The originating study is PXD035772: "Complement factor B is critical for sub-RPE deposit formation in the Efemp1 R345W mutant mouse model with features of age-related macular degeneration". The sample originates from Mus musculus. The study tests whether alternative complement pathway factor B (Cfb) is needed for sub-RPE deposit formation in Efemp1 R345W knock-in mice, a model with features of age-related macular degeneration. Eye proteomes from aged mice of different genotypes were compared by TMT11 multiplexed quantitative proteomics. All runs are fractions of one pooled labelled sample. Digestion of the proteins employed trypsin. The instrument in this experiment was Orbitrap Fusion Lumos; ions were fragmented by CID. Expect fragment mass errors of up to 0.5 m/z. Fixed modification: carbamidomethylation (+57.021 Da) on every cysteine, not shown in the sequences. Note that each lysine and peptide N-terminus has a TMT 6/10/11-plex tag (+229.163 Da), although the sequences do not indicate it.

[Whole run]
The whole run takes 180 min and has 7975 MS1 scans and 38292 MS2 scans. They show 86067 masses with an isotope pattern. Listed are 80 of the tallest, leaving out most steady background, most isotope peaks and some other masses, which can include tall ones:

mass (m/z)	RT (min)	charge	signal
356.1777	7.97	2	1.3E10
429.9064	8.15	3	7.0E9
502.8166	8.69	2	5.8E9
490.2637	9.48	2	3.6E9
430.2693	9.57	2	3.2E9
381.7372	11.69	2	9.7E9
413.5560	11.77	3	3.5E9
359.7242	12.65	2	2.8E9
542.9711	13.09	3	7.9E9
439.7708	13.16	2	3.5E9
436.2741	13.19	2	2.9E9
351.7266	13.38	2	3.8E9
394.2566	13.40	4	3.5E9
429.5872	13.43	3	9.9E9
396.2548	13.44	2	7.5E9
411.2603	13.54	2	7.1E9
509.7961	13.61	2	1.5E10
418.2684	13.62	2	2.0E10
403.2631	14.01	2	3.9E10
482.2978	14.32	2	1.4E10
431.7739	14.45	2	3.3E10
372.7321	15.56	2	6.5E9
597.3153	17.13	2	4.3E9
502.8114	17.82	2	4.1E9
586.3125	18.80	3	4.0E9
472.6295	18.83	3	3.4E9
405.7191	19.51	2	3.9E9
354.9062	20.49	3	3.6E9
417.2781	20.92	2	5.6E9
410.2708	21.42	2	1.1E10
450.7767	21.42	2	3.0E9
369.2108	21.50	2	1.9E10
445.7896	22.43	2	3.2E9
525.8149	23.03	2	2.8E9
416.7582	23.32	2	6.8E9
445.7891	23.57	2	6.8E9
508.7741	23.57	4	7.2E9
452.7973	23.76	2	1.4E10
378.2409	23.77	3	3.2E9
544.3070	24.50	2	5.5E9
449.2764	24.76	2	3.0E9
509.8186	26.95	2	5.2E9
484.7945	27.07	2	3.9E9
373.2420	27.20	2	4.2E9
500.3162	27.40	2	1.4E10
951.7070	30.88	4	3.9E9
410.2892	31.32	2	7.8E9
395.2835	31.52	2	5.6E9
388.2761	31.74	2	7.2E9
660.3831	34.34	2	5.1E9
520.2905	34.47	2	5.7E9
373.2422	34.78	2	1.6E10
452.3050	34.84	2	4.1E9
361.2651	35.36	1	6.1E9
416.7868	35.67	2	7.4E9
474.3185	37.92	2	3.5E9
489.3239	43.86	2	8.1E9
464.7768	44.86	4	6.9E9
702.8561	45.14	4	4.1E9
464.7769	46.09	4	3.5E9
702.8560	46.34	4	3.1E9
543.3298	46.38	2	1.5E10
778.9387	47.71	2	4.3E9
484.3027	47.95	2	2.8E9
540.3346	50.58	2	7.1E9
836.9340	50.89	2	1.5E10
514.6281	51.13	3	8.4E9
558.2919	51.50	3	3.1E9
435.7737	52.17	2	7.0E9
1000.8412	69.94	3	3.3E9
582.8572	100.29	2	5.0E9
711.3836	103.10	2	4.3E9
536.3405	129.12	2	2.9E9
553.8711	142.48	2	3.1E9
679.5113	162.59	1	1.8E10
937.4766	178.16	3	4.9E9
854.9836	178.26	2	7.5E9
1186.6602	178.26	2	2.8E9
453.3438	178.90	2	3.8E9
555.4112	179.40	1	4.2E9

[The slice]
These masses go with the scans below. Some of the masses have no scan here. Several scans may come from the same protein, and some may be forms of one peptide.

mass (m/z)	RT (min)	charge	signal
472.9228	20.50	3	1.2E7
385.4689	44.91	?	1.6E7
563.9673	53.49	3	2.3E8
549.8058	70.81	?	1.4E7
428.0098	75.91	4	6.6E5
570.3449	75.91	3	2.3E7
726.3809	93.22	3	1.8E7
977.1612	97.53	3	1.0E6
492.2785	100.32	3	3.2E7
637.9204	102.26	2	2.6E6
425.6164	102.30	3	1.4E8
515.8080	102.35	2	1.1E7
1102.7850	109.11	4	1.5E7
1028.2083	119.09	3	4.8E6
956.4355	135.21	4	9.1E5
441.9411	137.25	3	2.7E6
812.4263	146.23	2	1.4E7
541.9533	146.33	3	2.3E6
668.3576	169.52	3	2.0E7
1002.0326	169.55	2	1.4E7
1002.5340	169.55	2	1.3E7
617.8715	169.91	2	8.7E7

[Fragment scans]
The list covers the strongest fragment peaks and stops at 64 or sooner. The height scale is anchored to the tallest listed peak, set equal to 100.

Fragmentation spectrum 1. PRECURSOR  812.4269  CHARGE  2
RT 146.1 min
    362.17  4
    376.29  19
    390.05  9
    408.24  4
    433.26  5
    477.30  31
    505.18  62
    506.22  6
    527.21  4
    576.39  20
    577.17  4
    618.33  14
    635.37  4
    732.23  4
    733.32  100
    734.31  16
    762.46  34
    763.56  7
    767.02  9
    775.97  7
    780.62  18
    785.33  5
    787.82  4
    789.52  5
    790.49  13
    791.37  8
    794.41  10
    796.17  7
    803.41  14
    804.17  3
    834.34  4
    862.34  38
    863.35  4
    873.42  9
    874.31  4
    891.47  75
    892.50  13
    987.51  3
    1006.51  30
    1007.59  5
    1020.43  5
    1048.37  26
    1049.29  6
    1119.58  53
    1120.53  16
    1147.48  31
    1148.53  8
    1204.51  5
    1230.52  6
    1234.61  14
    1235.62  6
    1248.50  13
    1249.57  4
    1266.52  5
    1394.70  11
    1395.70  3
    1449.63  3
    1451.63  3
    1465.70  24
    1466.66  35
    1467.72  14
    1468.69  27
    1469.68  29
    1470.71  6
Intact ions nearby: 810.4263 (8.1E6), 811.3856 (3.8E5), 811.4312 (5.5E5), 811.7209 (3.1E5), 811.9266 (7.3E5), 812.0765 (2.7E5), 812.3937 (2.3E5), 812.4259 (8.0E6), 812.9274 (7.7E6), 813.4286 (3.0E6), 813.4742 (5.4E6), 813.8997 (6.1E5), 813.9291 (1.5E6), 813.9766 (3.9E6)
Peptide: CDIDEWVTK (99%)
Protein: Retinoschisin (Rs1, Q9Z1L4)
Peak identities:
mz,ion
362.17,a(1)
376.29,y(1)
390.05,b(1)
477.30,y(2)
505.18,b(2)
506.22,b(2) iso1
576.39,y(3)
618.33,b(3)
733.32,b(4)
734.31,b(4) iso1
762.46,y(4)
763.56,y(4) iso1
803.41,p-H2O++
834.34,a(5)
862.34,b(5)
863.35,b(5) iso1
873.42,y(5)-H2O
874.31,y(5)-H2O iso1
891.47,y(5)
892.50,y(5) iso1
1006.51,y(6)
1007.59,y(6) iso1
1020.43,a(6)
1048.37,b(6)
1049.29,b(6) iso1
1119.58,y(7)
1120.53,y(7) iso1
1147.48,b(7)
1148.53,b(7) iso1
1230.52,b(8)-H2O
1234.61,y(8)
1235.62,y(8) iso1
1248.50,b(8)
1249.57,b(8) iso1

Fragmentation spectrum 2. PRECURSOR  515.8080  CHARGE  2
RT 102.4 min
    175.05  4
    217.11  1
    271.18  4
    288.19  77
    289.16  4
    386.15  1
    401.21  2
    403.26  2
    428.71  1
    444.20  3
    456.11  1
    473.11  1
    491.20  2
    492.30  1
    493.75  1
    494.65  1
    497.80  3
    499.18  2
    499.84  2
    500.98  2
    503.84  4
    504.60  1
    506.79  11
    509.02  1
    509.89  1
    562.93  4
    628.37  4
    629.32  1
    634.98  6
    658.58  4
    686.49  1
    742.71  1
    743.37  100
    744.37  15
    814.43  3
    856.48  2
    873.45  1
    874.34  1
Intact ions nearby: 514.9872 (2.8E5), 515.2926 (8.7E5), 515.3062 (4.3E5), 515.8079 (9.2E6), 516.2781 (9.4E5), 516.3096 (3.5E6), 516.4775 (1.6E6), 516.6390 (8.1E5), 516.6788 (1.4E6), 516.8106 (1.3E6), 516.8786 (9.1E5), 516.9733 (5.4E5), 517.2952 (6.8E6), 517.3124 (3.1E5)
Peptide: GVLEDLR (75%); alternatively GVLEDIR (5%); alternatively other (20%)
Protein: Interphotoreceptor matrix proteoglycan 1 (Impg1, Q8R1W8) (or a close relative)
Peak identities (best match):
mz,ion
175.05,y(1)
271.18,y(2)-NH3
288.19,y(2)
403.26,y(3)
506.79,p-H2O++
628.37,b(4)
629.32,b(4) iso1
743.37,b(5)
744.37,y(6)
856.48,b(6)

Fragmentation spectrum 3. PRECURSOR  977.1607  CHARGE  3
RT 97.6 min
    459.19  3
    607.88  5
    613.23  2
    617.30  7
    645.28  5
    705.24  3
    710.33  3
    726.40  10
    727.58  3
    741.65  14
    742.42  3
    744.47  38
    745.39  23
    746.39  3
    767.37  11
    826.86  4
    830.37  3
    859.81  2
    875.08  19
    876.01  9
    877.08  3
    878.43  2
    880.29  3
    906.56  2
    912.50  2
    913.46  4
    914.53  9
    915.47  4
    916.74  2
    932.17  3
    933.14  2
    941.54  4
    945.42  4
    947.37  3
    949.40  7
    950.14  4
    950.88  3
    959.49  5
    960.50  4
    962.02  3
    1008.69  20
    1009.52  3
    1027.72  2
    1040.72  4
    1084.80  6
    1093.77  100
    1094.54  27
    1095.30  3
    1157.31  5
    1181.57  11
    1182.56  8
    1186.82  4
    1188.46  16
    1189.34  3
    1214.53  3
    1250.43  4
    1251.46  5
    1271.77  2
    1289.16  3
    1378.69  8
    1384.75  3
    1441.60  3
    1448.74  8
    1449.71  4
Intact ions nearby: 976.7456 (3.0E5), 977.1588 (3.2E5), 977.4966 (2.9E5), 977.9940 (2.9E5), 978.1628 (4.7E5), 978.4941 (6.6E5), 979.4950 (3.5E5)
Peptide: QTVSVP[+15.9949]GPP[+15.9949]GPP[+15.9949]GPP[+15.9949]GPP[+15.9949]GAMGASAGQVR (60%); alternatively QTVSVP[+15.9949]GP[+15.9949]PGPP[+15.9949]GPP[+15.9949]GPP[+15.9949]GAMGASAGQVR (5%); alternatively other (35%)
Protein: Collagen alpha-1(XVIII) chain (Col18a1, P39061), if the peptide is right
Peak identities (best match):
mz,ion
617.30,y(6)
645.28,b(4)
726.40,b(5)-H2O
727.58,b(5)-H2O iso1
741.65,y(16)++
744.47,b(5)
745.39,y(8)
746.39,y(8) iso1
875.08,y(19)++
914.53,b(7)
915.47,b(7) iso1
947.37,y(10)
1008.69,y(22)++
1093.77,y(24)++
1181.57,b(10)
1182.56,b(10) iso1
1214.53,y(13)
1384.75,y(15)
1448.74,b(13)
1449.71,b(13) iso1

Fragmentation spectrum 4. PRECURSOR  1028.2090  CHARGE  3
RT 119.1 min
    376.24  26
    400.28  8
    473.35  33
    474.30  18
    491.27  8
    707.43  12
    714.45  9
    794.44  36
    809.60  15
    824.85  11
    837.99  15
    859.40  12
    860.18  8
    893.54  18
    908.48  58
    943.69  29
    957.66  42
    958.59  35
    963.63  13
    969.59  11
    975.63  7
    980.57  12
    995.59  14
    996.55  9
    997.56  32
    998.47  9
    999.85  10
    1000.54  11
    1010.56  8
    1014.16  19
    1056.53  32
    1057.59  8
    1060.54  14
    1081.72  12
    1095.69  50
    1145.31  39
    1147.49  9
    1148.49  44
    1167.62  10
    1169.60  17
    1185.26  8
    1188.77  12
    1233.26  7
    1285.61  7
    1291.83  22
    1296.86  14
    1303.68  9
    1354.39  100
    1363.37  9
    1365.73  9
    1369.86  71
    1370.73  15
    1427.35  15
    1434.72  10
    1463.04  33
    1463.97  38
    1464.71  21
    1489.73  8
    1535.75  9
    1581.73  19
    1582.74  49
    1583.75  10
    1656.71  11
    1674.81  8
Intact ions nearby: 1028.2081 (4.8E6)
Peptide: DGVGRP[+15.9949]GLP[+15.9949]GPP[+15.9949]GP[+15.9949]P[+15.9949]GPVIYVSSEDK (60%); alternatively DGVGRP[+15.9949]GLP[+15.9949]GP[+15.9949]P[+15.9949]GPP[+15.9949]GPVIYVSSEDK (5%); alternatively other (35%)
Protein: Collagen alpha-1(XVIII) chain (Col18a1, P39061), if the peptide is right
Peak identities (best match):
mz,ion
376.24,y(1)
473.35,a(3)
491.27,y(2)
707.43,y(4)
714.45,b(5)
794.44,y(5)
824.85,y(13)++
859.40,b(16)++
893.54,y(6)
957.66,b(18)++
969.59,a(8)
980.57,b(8)-NH3
997.56,b(8)
998.47,b(8) iso1
1014.16,b(19)++
1056.53,y(7)
1057.59,y(7) iso1
1095.69,b(20)++
1145.31,b(21)++
1167.62,b(10)
1169.60,y(8)
1185.26,y(21)++
1188.77,b(22)++
1291.83,y(23)++
1296.86,b(24)++
1354.39,b(25)++
1365.73,y(10)
1369.86,y(25)++
1434.72,b(13)
1535.75,y(12)

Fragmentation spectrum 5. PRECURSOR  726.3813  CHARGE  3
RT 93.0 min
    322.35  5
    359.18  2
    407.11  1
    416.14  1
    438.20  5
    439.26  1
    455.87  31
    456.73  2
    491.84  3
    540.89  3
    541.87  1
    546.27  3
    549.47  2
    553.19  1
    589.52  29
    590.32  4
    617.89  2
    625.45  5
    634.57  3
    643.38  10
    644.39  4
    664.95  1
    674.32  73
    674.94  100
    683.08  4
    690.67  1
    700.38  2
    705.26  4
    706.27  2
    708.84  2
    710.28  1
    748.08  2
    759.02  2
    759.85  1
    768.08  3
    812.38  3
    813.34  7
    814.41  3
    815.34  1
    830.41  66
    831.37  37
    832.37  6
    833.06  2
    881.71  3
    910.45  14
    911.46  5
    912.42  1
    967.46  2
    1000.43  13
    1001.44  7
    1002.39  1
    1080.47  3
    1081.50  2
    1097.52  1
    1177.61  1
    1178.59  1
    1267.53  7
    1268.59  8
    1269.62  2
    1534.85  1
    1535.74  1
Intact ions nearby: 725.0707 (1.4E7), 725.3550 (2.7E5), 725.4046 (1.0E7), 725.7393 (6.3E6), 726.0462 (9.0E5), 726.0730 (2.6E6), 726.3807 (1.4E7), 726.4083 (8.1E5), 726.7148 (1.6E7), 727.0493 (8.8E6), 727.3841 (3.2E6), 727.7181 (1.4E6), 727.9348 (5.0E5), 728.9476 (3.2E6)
Peptide: EGPP[+15.9949]GFP[+15.9949]GPP[+15.9949]GPP[+15.9949]GPP[+15.9949]GK (70%); alternatively other (30%)
Protein: Collagen alpha-1(XVIII) chain (Col18a1, P39061), if the peptide is right
Peak identities:
mz,ion
322.35,y(4)++
455.87,y(7)++
546.27,y(3)
549.47,b(9)++
589.52,y(10)++
643.38,y(4)
644.39,y(4) iso1
674.32,y(12)++
759.02,b(14)-H2O++
812.38,b(6)-H2O
813.34,y(6)
814.41,y(6) iso1
830.41,b(6)
831.37,b(6) iso1
881.71,y(16)++
910.45,y(7)
911.46,y(7) iso1
1000.43,b(8)
1001.44,b(8) iso1
1080.47,y(9)
1081.50,y(9) iso1
1097.52,b(9)
1177.61,y(10)
1178.59,y(10) iso1
1267.53,b(11)

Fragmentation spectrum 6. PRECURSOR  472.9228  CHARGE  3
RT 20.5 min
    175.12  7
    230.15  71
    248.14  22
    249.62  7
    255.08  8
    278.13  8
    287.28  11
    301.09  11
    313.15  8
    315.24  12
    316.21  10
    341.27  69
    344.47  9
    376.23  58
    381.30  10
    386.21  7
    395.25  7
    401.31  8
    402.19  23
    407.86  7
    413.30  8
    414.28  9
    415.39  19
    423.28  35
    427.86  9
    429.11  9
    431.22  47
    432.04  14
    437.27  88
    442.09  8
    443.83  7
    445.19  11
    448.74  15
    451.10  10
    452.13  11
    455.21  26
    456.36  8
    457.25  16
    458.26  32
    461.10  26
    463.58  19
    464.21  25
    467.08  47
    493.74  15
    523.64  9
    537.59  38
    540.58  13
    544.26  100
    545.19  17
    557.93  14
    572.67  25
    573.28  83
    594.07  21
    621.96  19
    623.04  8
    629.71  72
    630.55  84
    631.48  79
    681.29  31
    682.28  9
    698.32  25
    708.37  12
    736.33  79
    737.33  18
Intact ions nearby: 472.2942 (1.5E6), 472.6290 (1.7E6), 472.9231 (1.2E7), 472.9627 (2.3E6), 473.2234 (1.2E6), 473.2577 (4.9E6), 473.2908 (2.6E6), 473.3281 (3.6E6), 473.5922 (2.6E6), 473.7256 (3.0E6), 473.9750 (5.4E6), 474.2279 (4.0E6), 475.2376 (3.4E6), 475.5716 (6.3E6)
Peptide: ANTGYHLQQR (99%)
Protein: Erbin (Erbin, Q80TH2)
Peak identities:
mz,ion
175.12,y(1)
301.09,b(1)
341.27,y(5)++
431.22,y(3)
432.04,y(3) iso1
437.27,b(6)++
451.10,y(7)++
467.08,p-H2O+++
493.74,b(7)++
544.26,y(4)
545.19,y(4) iso1
557.93,b(8)++
573.28,b(4)
621.96,b(9)++
681.29,y(5)
682.28,y(5) iso1
736.33,b(5)
737.33,b(5) iso1

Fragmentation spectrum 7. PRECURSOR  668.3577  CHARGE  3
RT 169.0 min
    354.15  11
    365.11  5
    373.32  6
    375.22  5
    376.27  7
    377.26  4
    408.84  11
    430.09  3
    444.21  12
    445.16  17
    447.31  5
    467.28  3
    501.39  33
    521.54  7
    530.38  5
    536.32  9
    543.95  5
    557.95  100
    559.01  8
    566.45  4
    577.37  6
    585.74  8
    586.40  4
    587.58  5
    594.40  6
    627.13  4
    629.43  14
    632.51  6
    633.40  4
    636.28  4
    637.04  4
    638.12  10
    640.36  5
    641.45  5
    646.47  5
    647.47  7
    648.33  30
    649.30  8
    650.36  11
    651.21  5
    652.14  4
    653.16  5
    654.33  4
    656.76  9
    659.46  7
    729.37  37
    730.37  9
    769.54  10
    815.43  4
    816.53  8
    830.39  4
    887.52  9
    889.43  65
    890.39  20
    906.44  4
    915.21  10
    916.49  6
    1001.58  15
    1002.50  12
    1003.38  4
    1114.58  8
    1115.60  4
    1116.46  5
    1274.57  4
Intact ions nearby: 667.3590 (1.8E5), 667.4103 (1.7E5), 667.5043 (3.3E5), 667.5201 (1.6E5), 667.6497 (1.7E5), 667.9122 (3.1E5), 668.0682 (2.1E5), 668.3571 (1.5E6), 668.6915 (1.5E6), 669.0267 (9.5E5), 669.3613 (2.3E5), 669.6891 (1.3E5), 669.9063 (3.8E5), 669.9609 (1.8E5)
Peptide: SALFPAANICPQESLR (99%)
Protein: Interphotoreceptor matrix proteoglycan 1 (Impg1, Q8R1W8)
Peak identities:
mz,ion
375.22,y(3)
408.84,b(6)++
445.16,y(7)++
501.39,b(8)++ or b(3)
557.95,b(9)++
594.40,y(10)++
638.12,b(10)++
648.33,b(4)
649.30,b(4) iso1
729.37,y(6)
730.37,y(6) iso1
816.53,b(6)
887.52,b(7)
889.43,y(7)
890.39,y(7) iso1
915.21,b(15)++
1001.58,b(8)
1114.58,b(9)
1115.60,b(9) iso1
1116.46,y(9)

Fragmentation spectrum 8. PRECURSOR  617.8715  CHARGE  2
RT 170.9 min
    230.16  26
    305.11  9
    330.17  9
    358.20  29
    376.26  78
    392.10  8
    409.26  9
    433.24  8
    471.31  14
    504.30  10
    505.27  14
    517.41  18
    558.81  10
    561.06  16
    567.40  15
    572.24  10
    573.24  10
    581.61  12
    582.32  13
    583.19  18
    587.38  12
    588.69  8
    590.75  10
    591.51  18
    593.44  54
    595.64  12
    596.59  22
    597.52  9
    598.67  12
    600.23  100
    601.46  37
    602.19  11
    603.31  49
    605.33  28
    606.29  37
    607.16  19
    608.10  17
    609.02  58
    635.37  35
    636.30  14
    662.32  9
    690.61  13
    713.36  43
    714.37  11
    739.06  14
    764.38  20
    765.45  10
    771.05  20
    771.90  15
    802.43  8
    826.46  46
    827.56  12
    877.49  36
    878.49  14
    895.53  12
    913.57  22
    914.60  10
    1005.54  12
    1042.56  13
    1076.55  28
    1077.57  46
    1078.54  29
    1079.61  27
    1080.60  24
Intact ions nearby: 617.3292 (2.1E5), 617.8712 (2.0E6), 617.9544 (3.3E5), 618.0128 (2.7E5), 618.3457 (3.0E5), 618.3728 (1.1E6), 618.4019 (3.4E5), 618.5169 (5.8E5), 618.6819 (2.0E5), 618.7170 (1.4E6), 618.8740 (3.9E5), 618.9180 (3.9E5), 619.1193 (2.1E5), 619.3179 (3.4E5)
Peptide: QLEILSFR (99%)
Protein: Interphotoreceptor matrix proteoglycan 1 (Impg1, Q8R1W8)
Peak identities:
mz,ion
305.11,y(2)-NH3
330.17,a(1)
358.20,b(1)
392.10,y(3)-NH3
409.26,y(3)
471.31,b(2)
504.30,y(4)-H2O
505.27,y(4)-NH3
572.24,a(3)
582.32,b(3)-H2O
583.19,b(3)-NH3
600.23,b(3)
609.02,p-H2O++
635.37,y(5)
636.30,y(5) iso1
713.36,b(4)
714.37,b(4) iso1
764.38,y(6)
765.45,y(6) iso1
826.46,b(5)
827.56,b(5) iso1
877.49,y(7)
878.49,y(7) iso1
895.53,b(6)-H2O
913.57,b(6)
914.60,b(6) iso1
1042.56,b(7)-H2O

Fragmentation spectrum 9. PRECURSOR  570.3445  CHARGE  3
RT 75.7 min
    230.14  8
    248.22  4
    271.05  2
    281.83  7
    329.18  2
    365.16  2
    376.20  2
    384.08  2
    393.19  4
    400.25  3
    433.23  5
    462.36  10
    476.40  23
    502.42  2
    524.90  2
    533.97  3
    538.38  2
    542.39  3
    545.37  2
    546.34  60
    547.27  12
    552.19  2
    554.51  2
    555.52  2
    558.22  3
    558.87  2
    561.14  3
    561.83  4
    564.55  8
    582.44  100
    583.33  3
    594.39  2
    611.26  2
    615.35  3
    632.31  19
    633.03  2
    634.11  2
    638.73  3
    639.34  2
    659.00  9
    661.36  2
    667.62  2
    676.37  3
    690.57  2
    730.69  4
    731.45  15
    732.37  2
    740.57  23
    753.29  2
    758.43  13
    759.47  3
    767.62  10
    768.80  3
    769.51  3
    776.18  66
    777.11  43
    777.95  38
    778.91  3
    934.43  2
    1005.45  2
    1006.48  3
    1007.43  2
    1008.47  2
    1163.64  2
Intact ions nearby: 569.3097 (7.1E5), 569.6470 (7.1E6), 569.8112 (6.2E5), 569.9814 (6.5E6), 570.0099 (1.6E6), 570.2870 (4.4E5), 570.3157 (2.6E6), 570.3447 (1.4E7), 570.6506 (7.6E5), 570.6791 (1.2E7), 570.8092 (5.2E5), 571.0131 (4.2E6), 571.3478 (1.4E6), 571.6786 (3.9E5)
Peptide: YSNKPDLGK (99%)
Protein: Collagen alpha-6(VI) chain (Col6a6, Q8C6K9)
Peak identities:
mz,ion
376.20,y(1)
393.19,b(1)
433.23,y(2)
462.36,b(2)-H2O
476.40,b(4)++
546.34,y(3)
547.27,y(3) iso1
564.55,p-H2O+++
582.44,b(6)++
594.39,b(3)
615.35,y(7)++
659.00,y(8)++
661.36,y(4)
667.62,b(8)++
758.43,y(5)
759.47,y(5) iso1
1163.64,b(6)

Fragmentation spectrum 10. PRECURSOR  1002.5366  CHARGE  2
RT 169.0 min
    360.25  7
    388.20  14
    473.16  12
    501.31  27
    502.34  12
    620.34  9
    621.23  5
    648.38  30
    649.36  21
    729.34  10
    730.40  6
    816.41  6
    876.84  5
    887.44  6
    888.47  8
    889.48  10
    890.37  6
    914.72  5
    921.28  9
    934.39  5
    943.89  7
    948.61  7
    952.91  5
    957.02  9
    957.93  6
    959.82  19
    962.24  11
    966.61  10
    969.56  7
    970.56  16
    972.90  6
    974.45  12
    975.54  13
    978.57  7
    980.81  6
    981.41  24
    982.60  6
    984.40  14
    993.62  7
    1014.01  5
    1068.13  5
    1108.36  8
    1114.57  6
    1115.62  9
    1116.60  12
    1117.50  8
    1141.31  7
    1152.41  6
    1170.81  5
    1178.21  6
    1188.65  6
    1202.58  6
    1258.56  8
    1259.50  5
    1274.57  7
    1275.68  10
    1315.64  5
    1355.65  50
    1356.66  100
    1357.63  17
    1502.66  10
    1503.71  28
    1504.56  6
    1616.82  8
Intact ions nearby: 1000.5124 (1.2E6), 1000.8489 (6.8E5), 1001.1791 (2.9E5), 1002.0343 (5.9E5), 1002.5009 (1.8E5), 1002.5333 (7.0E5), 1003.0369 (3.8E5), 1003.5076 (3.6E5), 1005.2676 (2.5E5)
Peptide: SALFPAANICPQESLR selected as M+1 (95%)
Protein: Interphotoreceptor matrix proteoglycan 1 (Impg1, Q8R1W8)
Peak identities:
mz,ion
360.25,a(2)
388.20,b(2)
501.31,b(3)
620.34,a(4)
648.38,b(4)
729.34,y(6)
730.40,y(6) iso1
816.41,b(6)
887.44,b(7)
889.48,y(7)
890.37,y(7) iso1
984.40,y(8)-H2O or b(8)-NH3
1114.57,b(9)
1116.60,y(9)
1117.50,y(9) iso1
1258.56,y(11)
1259.50,y(11) iso1
1274.57,b(10)
1355.65,y(12)
1502.66,y(13)

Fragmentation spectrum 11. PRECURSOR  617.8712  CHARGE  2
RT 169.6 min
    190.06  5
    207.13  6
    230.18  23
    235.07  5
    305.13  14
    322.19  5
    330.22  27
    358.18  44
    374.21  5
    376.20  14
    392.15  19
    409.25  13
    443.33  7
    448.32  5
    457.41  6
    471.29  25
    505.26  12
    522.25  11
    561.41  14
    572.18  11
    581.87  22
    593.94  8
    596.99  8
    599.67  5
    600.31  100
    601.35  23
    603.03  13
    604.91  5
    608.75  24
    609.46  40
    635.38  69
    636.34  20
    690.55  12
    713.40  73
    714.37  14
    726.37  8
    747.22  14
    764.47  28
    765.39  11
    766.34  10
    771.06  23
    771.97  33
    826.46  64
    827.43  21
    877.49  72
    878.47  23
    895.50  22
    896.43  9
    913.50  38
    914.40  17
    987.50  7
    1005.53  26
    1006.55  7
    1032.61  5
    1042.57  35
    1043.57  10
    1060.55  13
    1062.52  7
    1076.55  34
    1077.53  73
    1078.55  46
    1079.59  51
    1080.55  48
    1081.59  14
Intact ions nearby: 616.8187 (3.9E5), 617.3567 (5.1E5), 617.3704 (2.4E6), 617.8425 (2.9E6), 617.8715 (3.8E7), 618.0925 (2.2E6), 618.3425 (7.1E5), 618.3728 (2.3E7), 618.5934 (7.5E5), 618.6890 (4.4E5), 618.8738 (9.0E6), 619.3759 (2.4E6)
Same precursor as scan 8. Recurring here: scan 8's b(3), b(4), b(5), b(6), y(3), y(5), y(6) and y(7).
Peptide: QLEILSFR (99%)
Protein: Interphotoreceptor matrix proteoglycan 1 (Impg1, Q8R1W8)
Peak identities:
mz,ion
305.13,y(2)-NH3
322.19,y(2)
330.22,a(1)
358.18,b(1)
392.15,y(3)-NH3
409.25,y(3)
443.33,a(2)
471.29,b(2)
505.26,y(4)-NH3
522.25,y(4)
572.18,a(3)
600.31,b(3)
601.35,b(3) iso1
608.75,p-H2O++
635.38,y(5)
636.34,y(5) iso1
713.40,b(4)
714.37,b(4) iso1
764.47,y(6)
765.39,y(6) iso1
826.46,b(5)
827.43,b(5) iso1
877.49,y(7)
878.47,y(7) iso1
895.50,b(6)-H2O
896.43,b(6)-H2O iso1
913.50,b(6)
914.40,b(6) iso1
1032.61,a(7)
1042.57,b(7)-H2O
1060.55,b(7)

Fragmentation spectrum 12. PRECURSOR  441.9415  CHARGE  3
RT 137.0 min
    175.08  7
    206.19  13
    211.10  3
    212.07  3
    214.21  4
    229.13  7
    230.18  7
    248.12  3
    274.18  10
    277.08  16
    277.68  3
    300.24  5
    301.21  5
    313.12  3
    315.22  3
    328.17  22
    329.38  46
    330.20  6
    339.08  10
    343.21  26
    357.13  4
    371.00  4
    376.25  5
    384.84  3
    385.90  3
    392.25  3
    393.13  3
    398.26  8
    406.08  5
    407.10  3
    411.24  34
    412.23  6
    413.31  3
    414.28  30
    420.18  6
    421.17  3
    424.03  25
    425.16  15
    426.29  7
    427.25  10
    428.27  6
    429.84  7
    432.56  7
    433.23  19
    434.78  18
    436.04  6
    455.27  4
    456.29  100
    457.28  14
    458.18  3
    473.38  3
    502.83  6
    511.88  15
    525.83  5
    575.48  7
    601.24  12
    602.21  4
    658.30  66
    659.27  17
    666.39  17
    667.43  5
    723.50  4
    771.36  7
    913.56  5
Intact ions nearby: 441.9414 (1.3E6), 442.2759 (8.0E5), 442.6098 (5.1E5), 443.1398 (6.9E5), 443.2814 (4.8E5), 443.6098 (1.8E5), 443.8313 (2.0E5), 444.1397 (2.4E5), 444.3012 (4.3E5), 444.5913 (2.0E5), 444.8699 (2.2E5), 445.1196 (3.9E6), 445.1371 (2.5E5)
Peptide: LIPLGW[+3.9949]HVR (90%)
Protein: Retinoschisin (Rs1, Q9Z1L4)
Peak identities:
mz,ion
175.08,y(1)
206.19,y(3)++
274.18,y(2)
301.21,y(4)++
315.22,a(1)
328.17,y(8)+++
329.38,y(5)++
343.21,b(1)
411.24,y(3)
412.23,y(3) iso1
434.78,y(7)++
456.29,b(2)
525.83,b(7)++
575.48,b(8)++
601.24,y(4)
602.21,y(4) iso1
658.30,y(5)
659.27,y(5) iso1
666.39,b(4)
667.43,b(4) iso1
723.50,b(5)
771.36,y(6)
913.56,b(6)

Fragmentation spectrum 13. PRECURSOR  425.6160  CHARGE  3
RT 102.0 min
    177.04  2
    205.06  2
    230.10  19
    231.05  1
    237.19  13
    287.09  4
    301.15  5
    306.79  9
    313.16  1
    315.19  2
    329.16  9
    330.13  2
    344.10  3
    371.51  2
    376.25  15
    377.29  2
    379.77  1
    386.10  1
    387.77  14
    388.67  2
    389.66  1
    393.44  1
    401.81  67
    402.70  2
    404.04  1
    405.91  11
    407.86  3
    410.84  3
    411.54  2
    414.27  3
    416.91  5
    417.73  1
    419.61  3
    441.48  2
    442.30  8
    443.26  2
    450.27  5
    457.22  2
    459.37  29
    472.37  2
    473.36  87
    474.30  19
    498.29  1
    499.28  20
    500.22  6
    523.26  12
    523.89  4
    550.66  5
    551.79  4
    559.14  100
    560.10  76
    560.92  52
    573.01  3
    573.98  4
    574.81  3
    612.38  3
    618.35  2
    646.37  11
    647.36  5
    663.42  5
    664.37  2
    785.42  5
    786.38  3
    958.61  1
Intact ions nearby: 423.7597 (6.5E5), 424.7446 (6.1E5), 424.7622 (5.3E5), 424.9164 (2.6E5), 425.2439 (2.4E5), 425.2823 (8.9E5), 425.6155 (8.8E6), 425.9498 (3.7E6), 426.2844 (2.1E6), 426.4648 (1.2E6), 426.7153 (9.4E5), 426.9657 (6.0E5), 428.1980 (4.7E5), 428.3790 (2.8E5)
Peptide: VLGFRPK (99%)
Protein: Interphotoreceptor matrix proteoglycan 1 (Impg1, Q8R1W8)
Peak identities:
mz,ion
237.19,y(2)++
301.15,a(1)
329.16,b(1)
376.25,y(1)
377.29,y(1) iso1
401.81,b(5)++
414.27,a(2)
419.61,p-H2O+++
442.30,b(2)
443.26,b(2) iso1
450.27,b(6)++
473.36,y(2)
474.30,y(2) iso1
499.28,b(3)
500.22,b(3) iso1
612.38,y(3)-NH3
646.37,b(4)
647.36,b(4) iso1
785.42,b(5)-NH3
786.38,b(5)-NH3 iso1

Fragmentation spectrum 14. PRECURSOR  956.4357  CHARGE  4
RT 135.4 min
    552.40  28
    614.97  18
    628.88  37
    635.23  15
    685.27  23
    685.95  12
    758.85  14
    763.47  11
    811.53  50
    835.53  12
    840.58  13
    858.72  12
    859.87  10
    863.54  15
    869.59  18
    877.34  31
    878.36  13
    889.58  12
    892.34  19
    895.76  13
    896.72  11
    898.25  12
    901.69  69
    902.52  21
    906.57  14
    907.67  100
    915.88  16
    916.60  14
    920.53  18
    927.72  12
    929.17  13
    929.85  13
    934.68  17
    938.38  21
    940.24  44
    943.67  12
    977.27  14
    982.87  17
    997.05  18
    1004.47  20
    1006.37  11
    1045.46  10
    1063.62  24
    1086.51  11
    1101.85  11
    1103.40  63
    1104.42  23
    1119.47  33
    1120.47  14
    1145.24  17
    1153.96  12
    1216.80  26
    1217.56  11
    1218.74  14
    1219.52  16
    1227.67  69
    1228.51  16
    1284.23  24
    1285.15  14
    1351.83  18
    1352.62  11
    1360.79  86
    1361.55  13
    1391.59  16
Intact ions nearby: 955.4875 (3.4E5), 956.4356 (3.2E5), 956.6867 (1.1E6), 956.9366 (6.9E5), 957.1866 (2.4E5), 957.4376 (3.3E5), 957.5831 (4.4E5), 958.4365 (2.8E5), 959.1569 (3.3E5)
Peptide: NFSPLTDDHLFQADRENSDSSNPENQNMNTR (99%)
Protein: Protein phosphatase 1 regulatory subunit 3A (Ppp1r3a, Q99MR9)
Peak identities:
mz,ion
552.40,y(9)++
628.88,b(9)++
635.23,y(5)
685.27,b(10)++
758.85,b(11)++
763.47,y(6)
811.53,b(19)+++
877.34,y(7)
878.36,y(7) iso1
889.58,b(6)
907.67,b(22)+++
915.88,b(14)++
997.05,y(17)++
1004.47,b(7)
1006.37,y(8)
1103.40,y(9)
1104.42,y(9) iso1
1119.47,b(8)
1120.47,b(8) iso1
1153.96,y(20)++
1227.67,y(21)++
1284.23,y(22)++
1360.79,b(22)++
1391.59,y(12)

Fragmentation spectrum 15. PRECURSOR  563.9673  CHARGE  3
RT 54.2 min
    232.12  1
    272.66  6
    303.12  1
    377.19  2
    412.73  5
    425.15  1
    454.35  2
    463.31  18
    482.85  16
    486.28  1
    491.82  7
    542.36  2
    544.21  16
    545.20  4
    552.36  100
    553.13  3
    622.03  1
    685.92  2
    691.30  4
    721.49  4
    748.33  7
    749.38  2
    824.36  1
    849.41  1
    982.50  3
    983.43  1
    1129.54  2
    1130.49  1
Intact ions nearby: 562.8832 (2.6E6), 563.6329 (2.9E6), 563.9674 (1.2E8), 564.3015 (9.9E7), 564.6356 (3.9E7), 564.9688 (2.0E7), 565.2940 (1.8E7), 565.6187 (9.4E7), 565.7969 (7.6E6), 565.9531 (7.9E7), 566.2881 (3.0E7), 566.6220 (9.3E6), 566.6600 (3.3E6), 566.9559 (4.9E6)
Peptide: no reliable match

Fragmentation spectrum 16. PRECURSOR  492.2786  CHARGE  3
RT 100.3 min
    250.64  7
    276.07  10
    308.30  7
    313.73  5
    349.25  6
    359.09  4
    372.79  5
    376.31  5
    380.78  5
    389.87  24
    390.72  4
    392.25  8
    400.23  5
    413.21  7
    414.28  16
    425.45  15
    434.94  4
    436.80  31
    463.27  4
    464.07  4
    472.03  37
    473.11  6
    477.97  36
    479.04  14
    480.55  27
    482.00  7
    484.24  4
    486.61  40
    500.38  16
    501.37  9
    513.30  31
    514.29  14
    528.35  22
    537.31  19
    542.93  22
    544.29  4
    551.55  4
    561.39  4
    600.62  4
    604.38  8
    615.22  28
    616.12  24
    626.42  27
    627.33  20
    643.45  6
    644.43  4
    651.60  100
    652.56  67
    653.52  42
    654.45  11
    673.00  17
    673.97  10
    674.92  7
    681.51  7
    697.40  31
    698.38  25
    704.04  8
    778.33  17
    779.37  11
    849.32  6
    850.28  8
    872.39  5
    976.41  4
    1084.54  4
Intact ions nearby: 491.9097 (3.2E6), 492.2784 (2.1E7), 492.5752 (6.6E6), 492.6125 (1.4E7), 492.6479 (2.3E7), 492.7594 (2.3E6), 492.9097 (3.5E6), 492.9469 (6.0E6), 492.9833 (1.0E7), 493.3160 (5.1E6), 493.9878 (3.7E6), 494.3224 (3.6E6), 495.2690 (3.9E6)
Peptide: VAILAYN[+0.9840]SHTR (95%)
Protein: Collagen alpha-6(VI) chain (Col6a6, Q8C6K9)
Peak identities:
mz,ion
250.64,y(4)++
276.07,y(2)
308.30,y(5)++
349.25,b(5)++
389.87,y(6)++
400.23,b(2)
413.21,y(3)
425.45,y(7)++
486.61,p-H2O+++
500.38,y(4)
513.30,b(3)
514.29,b(3) iso1
615.22,y(5)
626.42,b(4)
697.40,b(5)
778.33,y(6)
779.37,y(6) iso1
849.32,y(7)

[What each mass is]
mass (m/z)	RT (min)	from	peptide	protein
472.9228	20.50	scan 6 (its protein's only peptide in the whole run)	ANTGYHLQQR	Erbin (rests on one peptide)
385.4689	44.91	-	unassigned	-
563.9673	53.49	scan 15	unassigned	-
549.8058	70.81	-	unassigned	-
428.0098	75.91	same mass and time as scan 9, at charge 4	YSNKPDLGK	Col6a6
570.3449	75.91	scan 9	YSNKPDLGK	Col6a6
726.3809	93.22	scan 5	EGPP[+15.9949]GFP[+15.9949]GPP[+15.9949]GPP[+15.9949]GPP[+15.9949]GK (uncertain)	Col18a1, if the peptide is right
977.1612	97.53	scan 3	QTVSVP[+15.9949]GPP[+15.9949]GPP[+15.9949]GPP[+15.9949]GPP[+15.9949]GAMGASAGQVR (uncertain)	Col18a1, if the peptide is right
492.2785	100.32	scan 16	VAILAYN[+0.9840]SHTR	Col6a6
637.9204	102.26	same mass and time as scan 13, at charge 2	VLGFRPK	Impg1
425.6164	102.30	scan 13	VLGFRPK	Impg1
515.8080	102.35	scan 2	GVLEDLR (I or L uncertain)	Impg1 (or a close relative)
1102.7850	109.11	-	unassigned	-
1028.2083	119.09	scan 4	DGVGRP[+15.9949]GLP[+15.9949]GPP[+15.9949]GP[+15.9949]P[+15.9949]GPVIYVSSEDK (uncertain)	Col18a1, if the peptide is right
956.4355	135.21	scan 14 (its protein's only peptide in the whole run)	NFSPLTDDHLFQADRENSDSSNPENQNMNTR	Ppp1r3a (rests on one peptide)
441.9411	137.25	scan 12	LIPLGW[+3.9949]HVR	Rs1
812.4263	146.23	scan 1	CDIDEWVTK	Rs1
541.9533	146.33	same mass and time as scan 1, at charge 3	CDIDEWVTK	Rs1
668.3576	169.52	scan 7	SALFPAANICPQESLR	Impg1
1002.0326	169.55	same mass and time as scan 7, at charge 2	SALFPAANICPQESLR	Impg1
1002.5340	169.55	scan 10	SALFPAANICPQESLR selected as M+1	Impg1
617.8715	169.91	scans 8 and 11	QLEILSFR	Impg1

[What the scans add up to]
- Scans 1 and 12: 2 peptides of Retinoschisin (Rs1, Q9Z1L4). These scans cover residues 142-150 and 201-209 of its 224 residues.
- Scans 2, 7, 8, 10, 11 and 13: 4 peptides of Interphotoreceptor matrix proteoglycan 1 (Impg1, Q8R1W8). These scans cover residues 71-86, 288-294, 626-633 and 659-665 of its 798 residues. 1 of the peptides could also come from a close relative.
- Scans 9 and 16: 2 peptides of Collagen alpha-6(VI) chain (Col6a6, Q8C6K9). These scans cover residues 492-500 and 1799-1809 of its 2265 residues.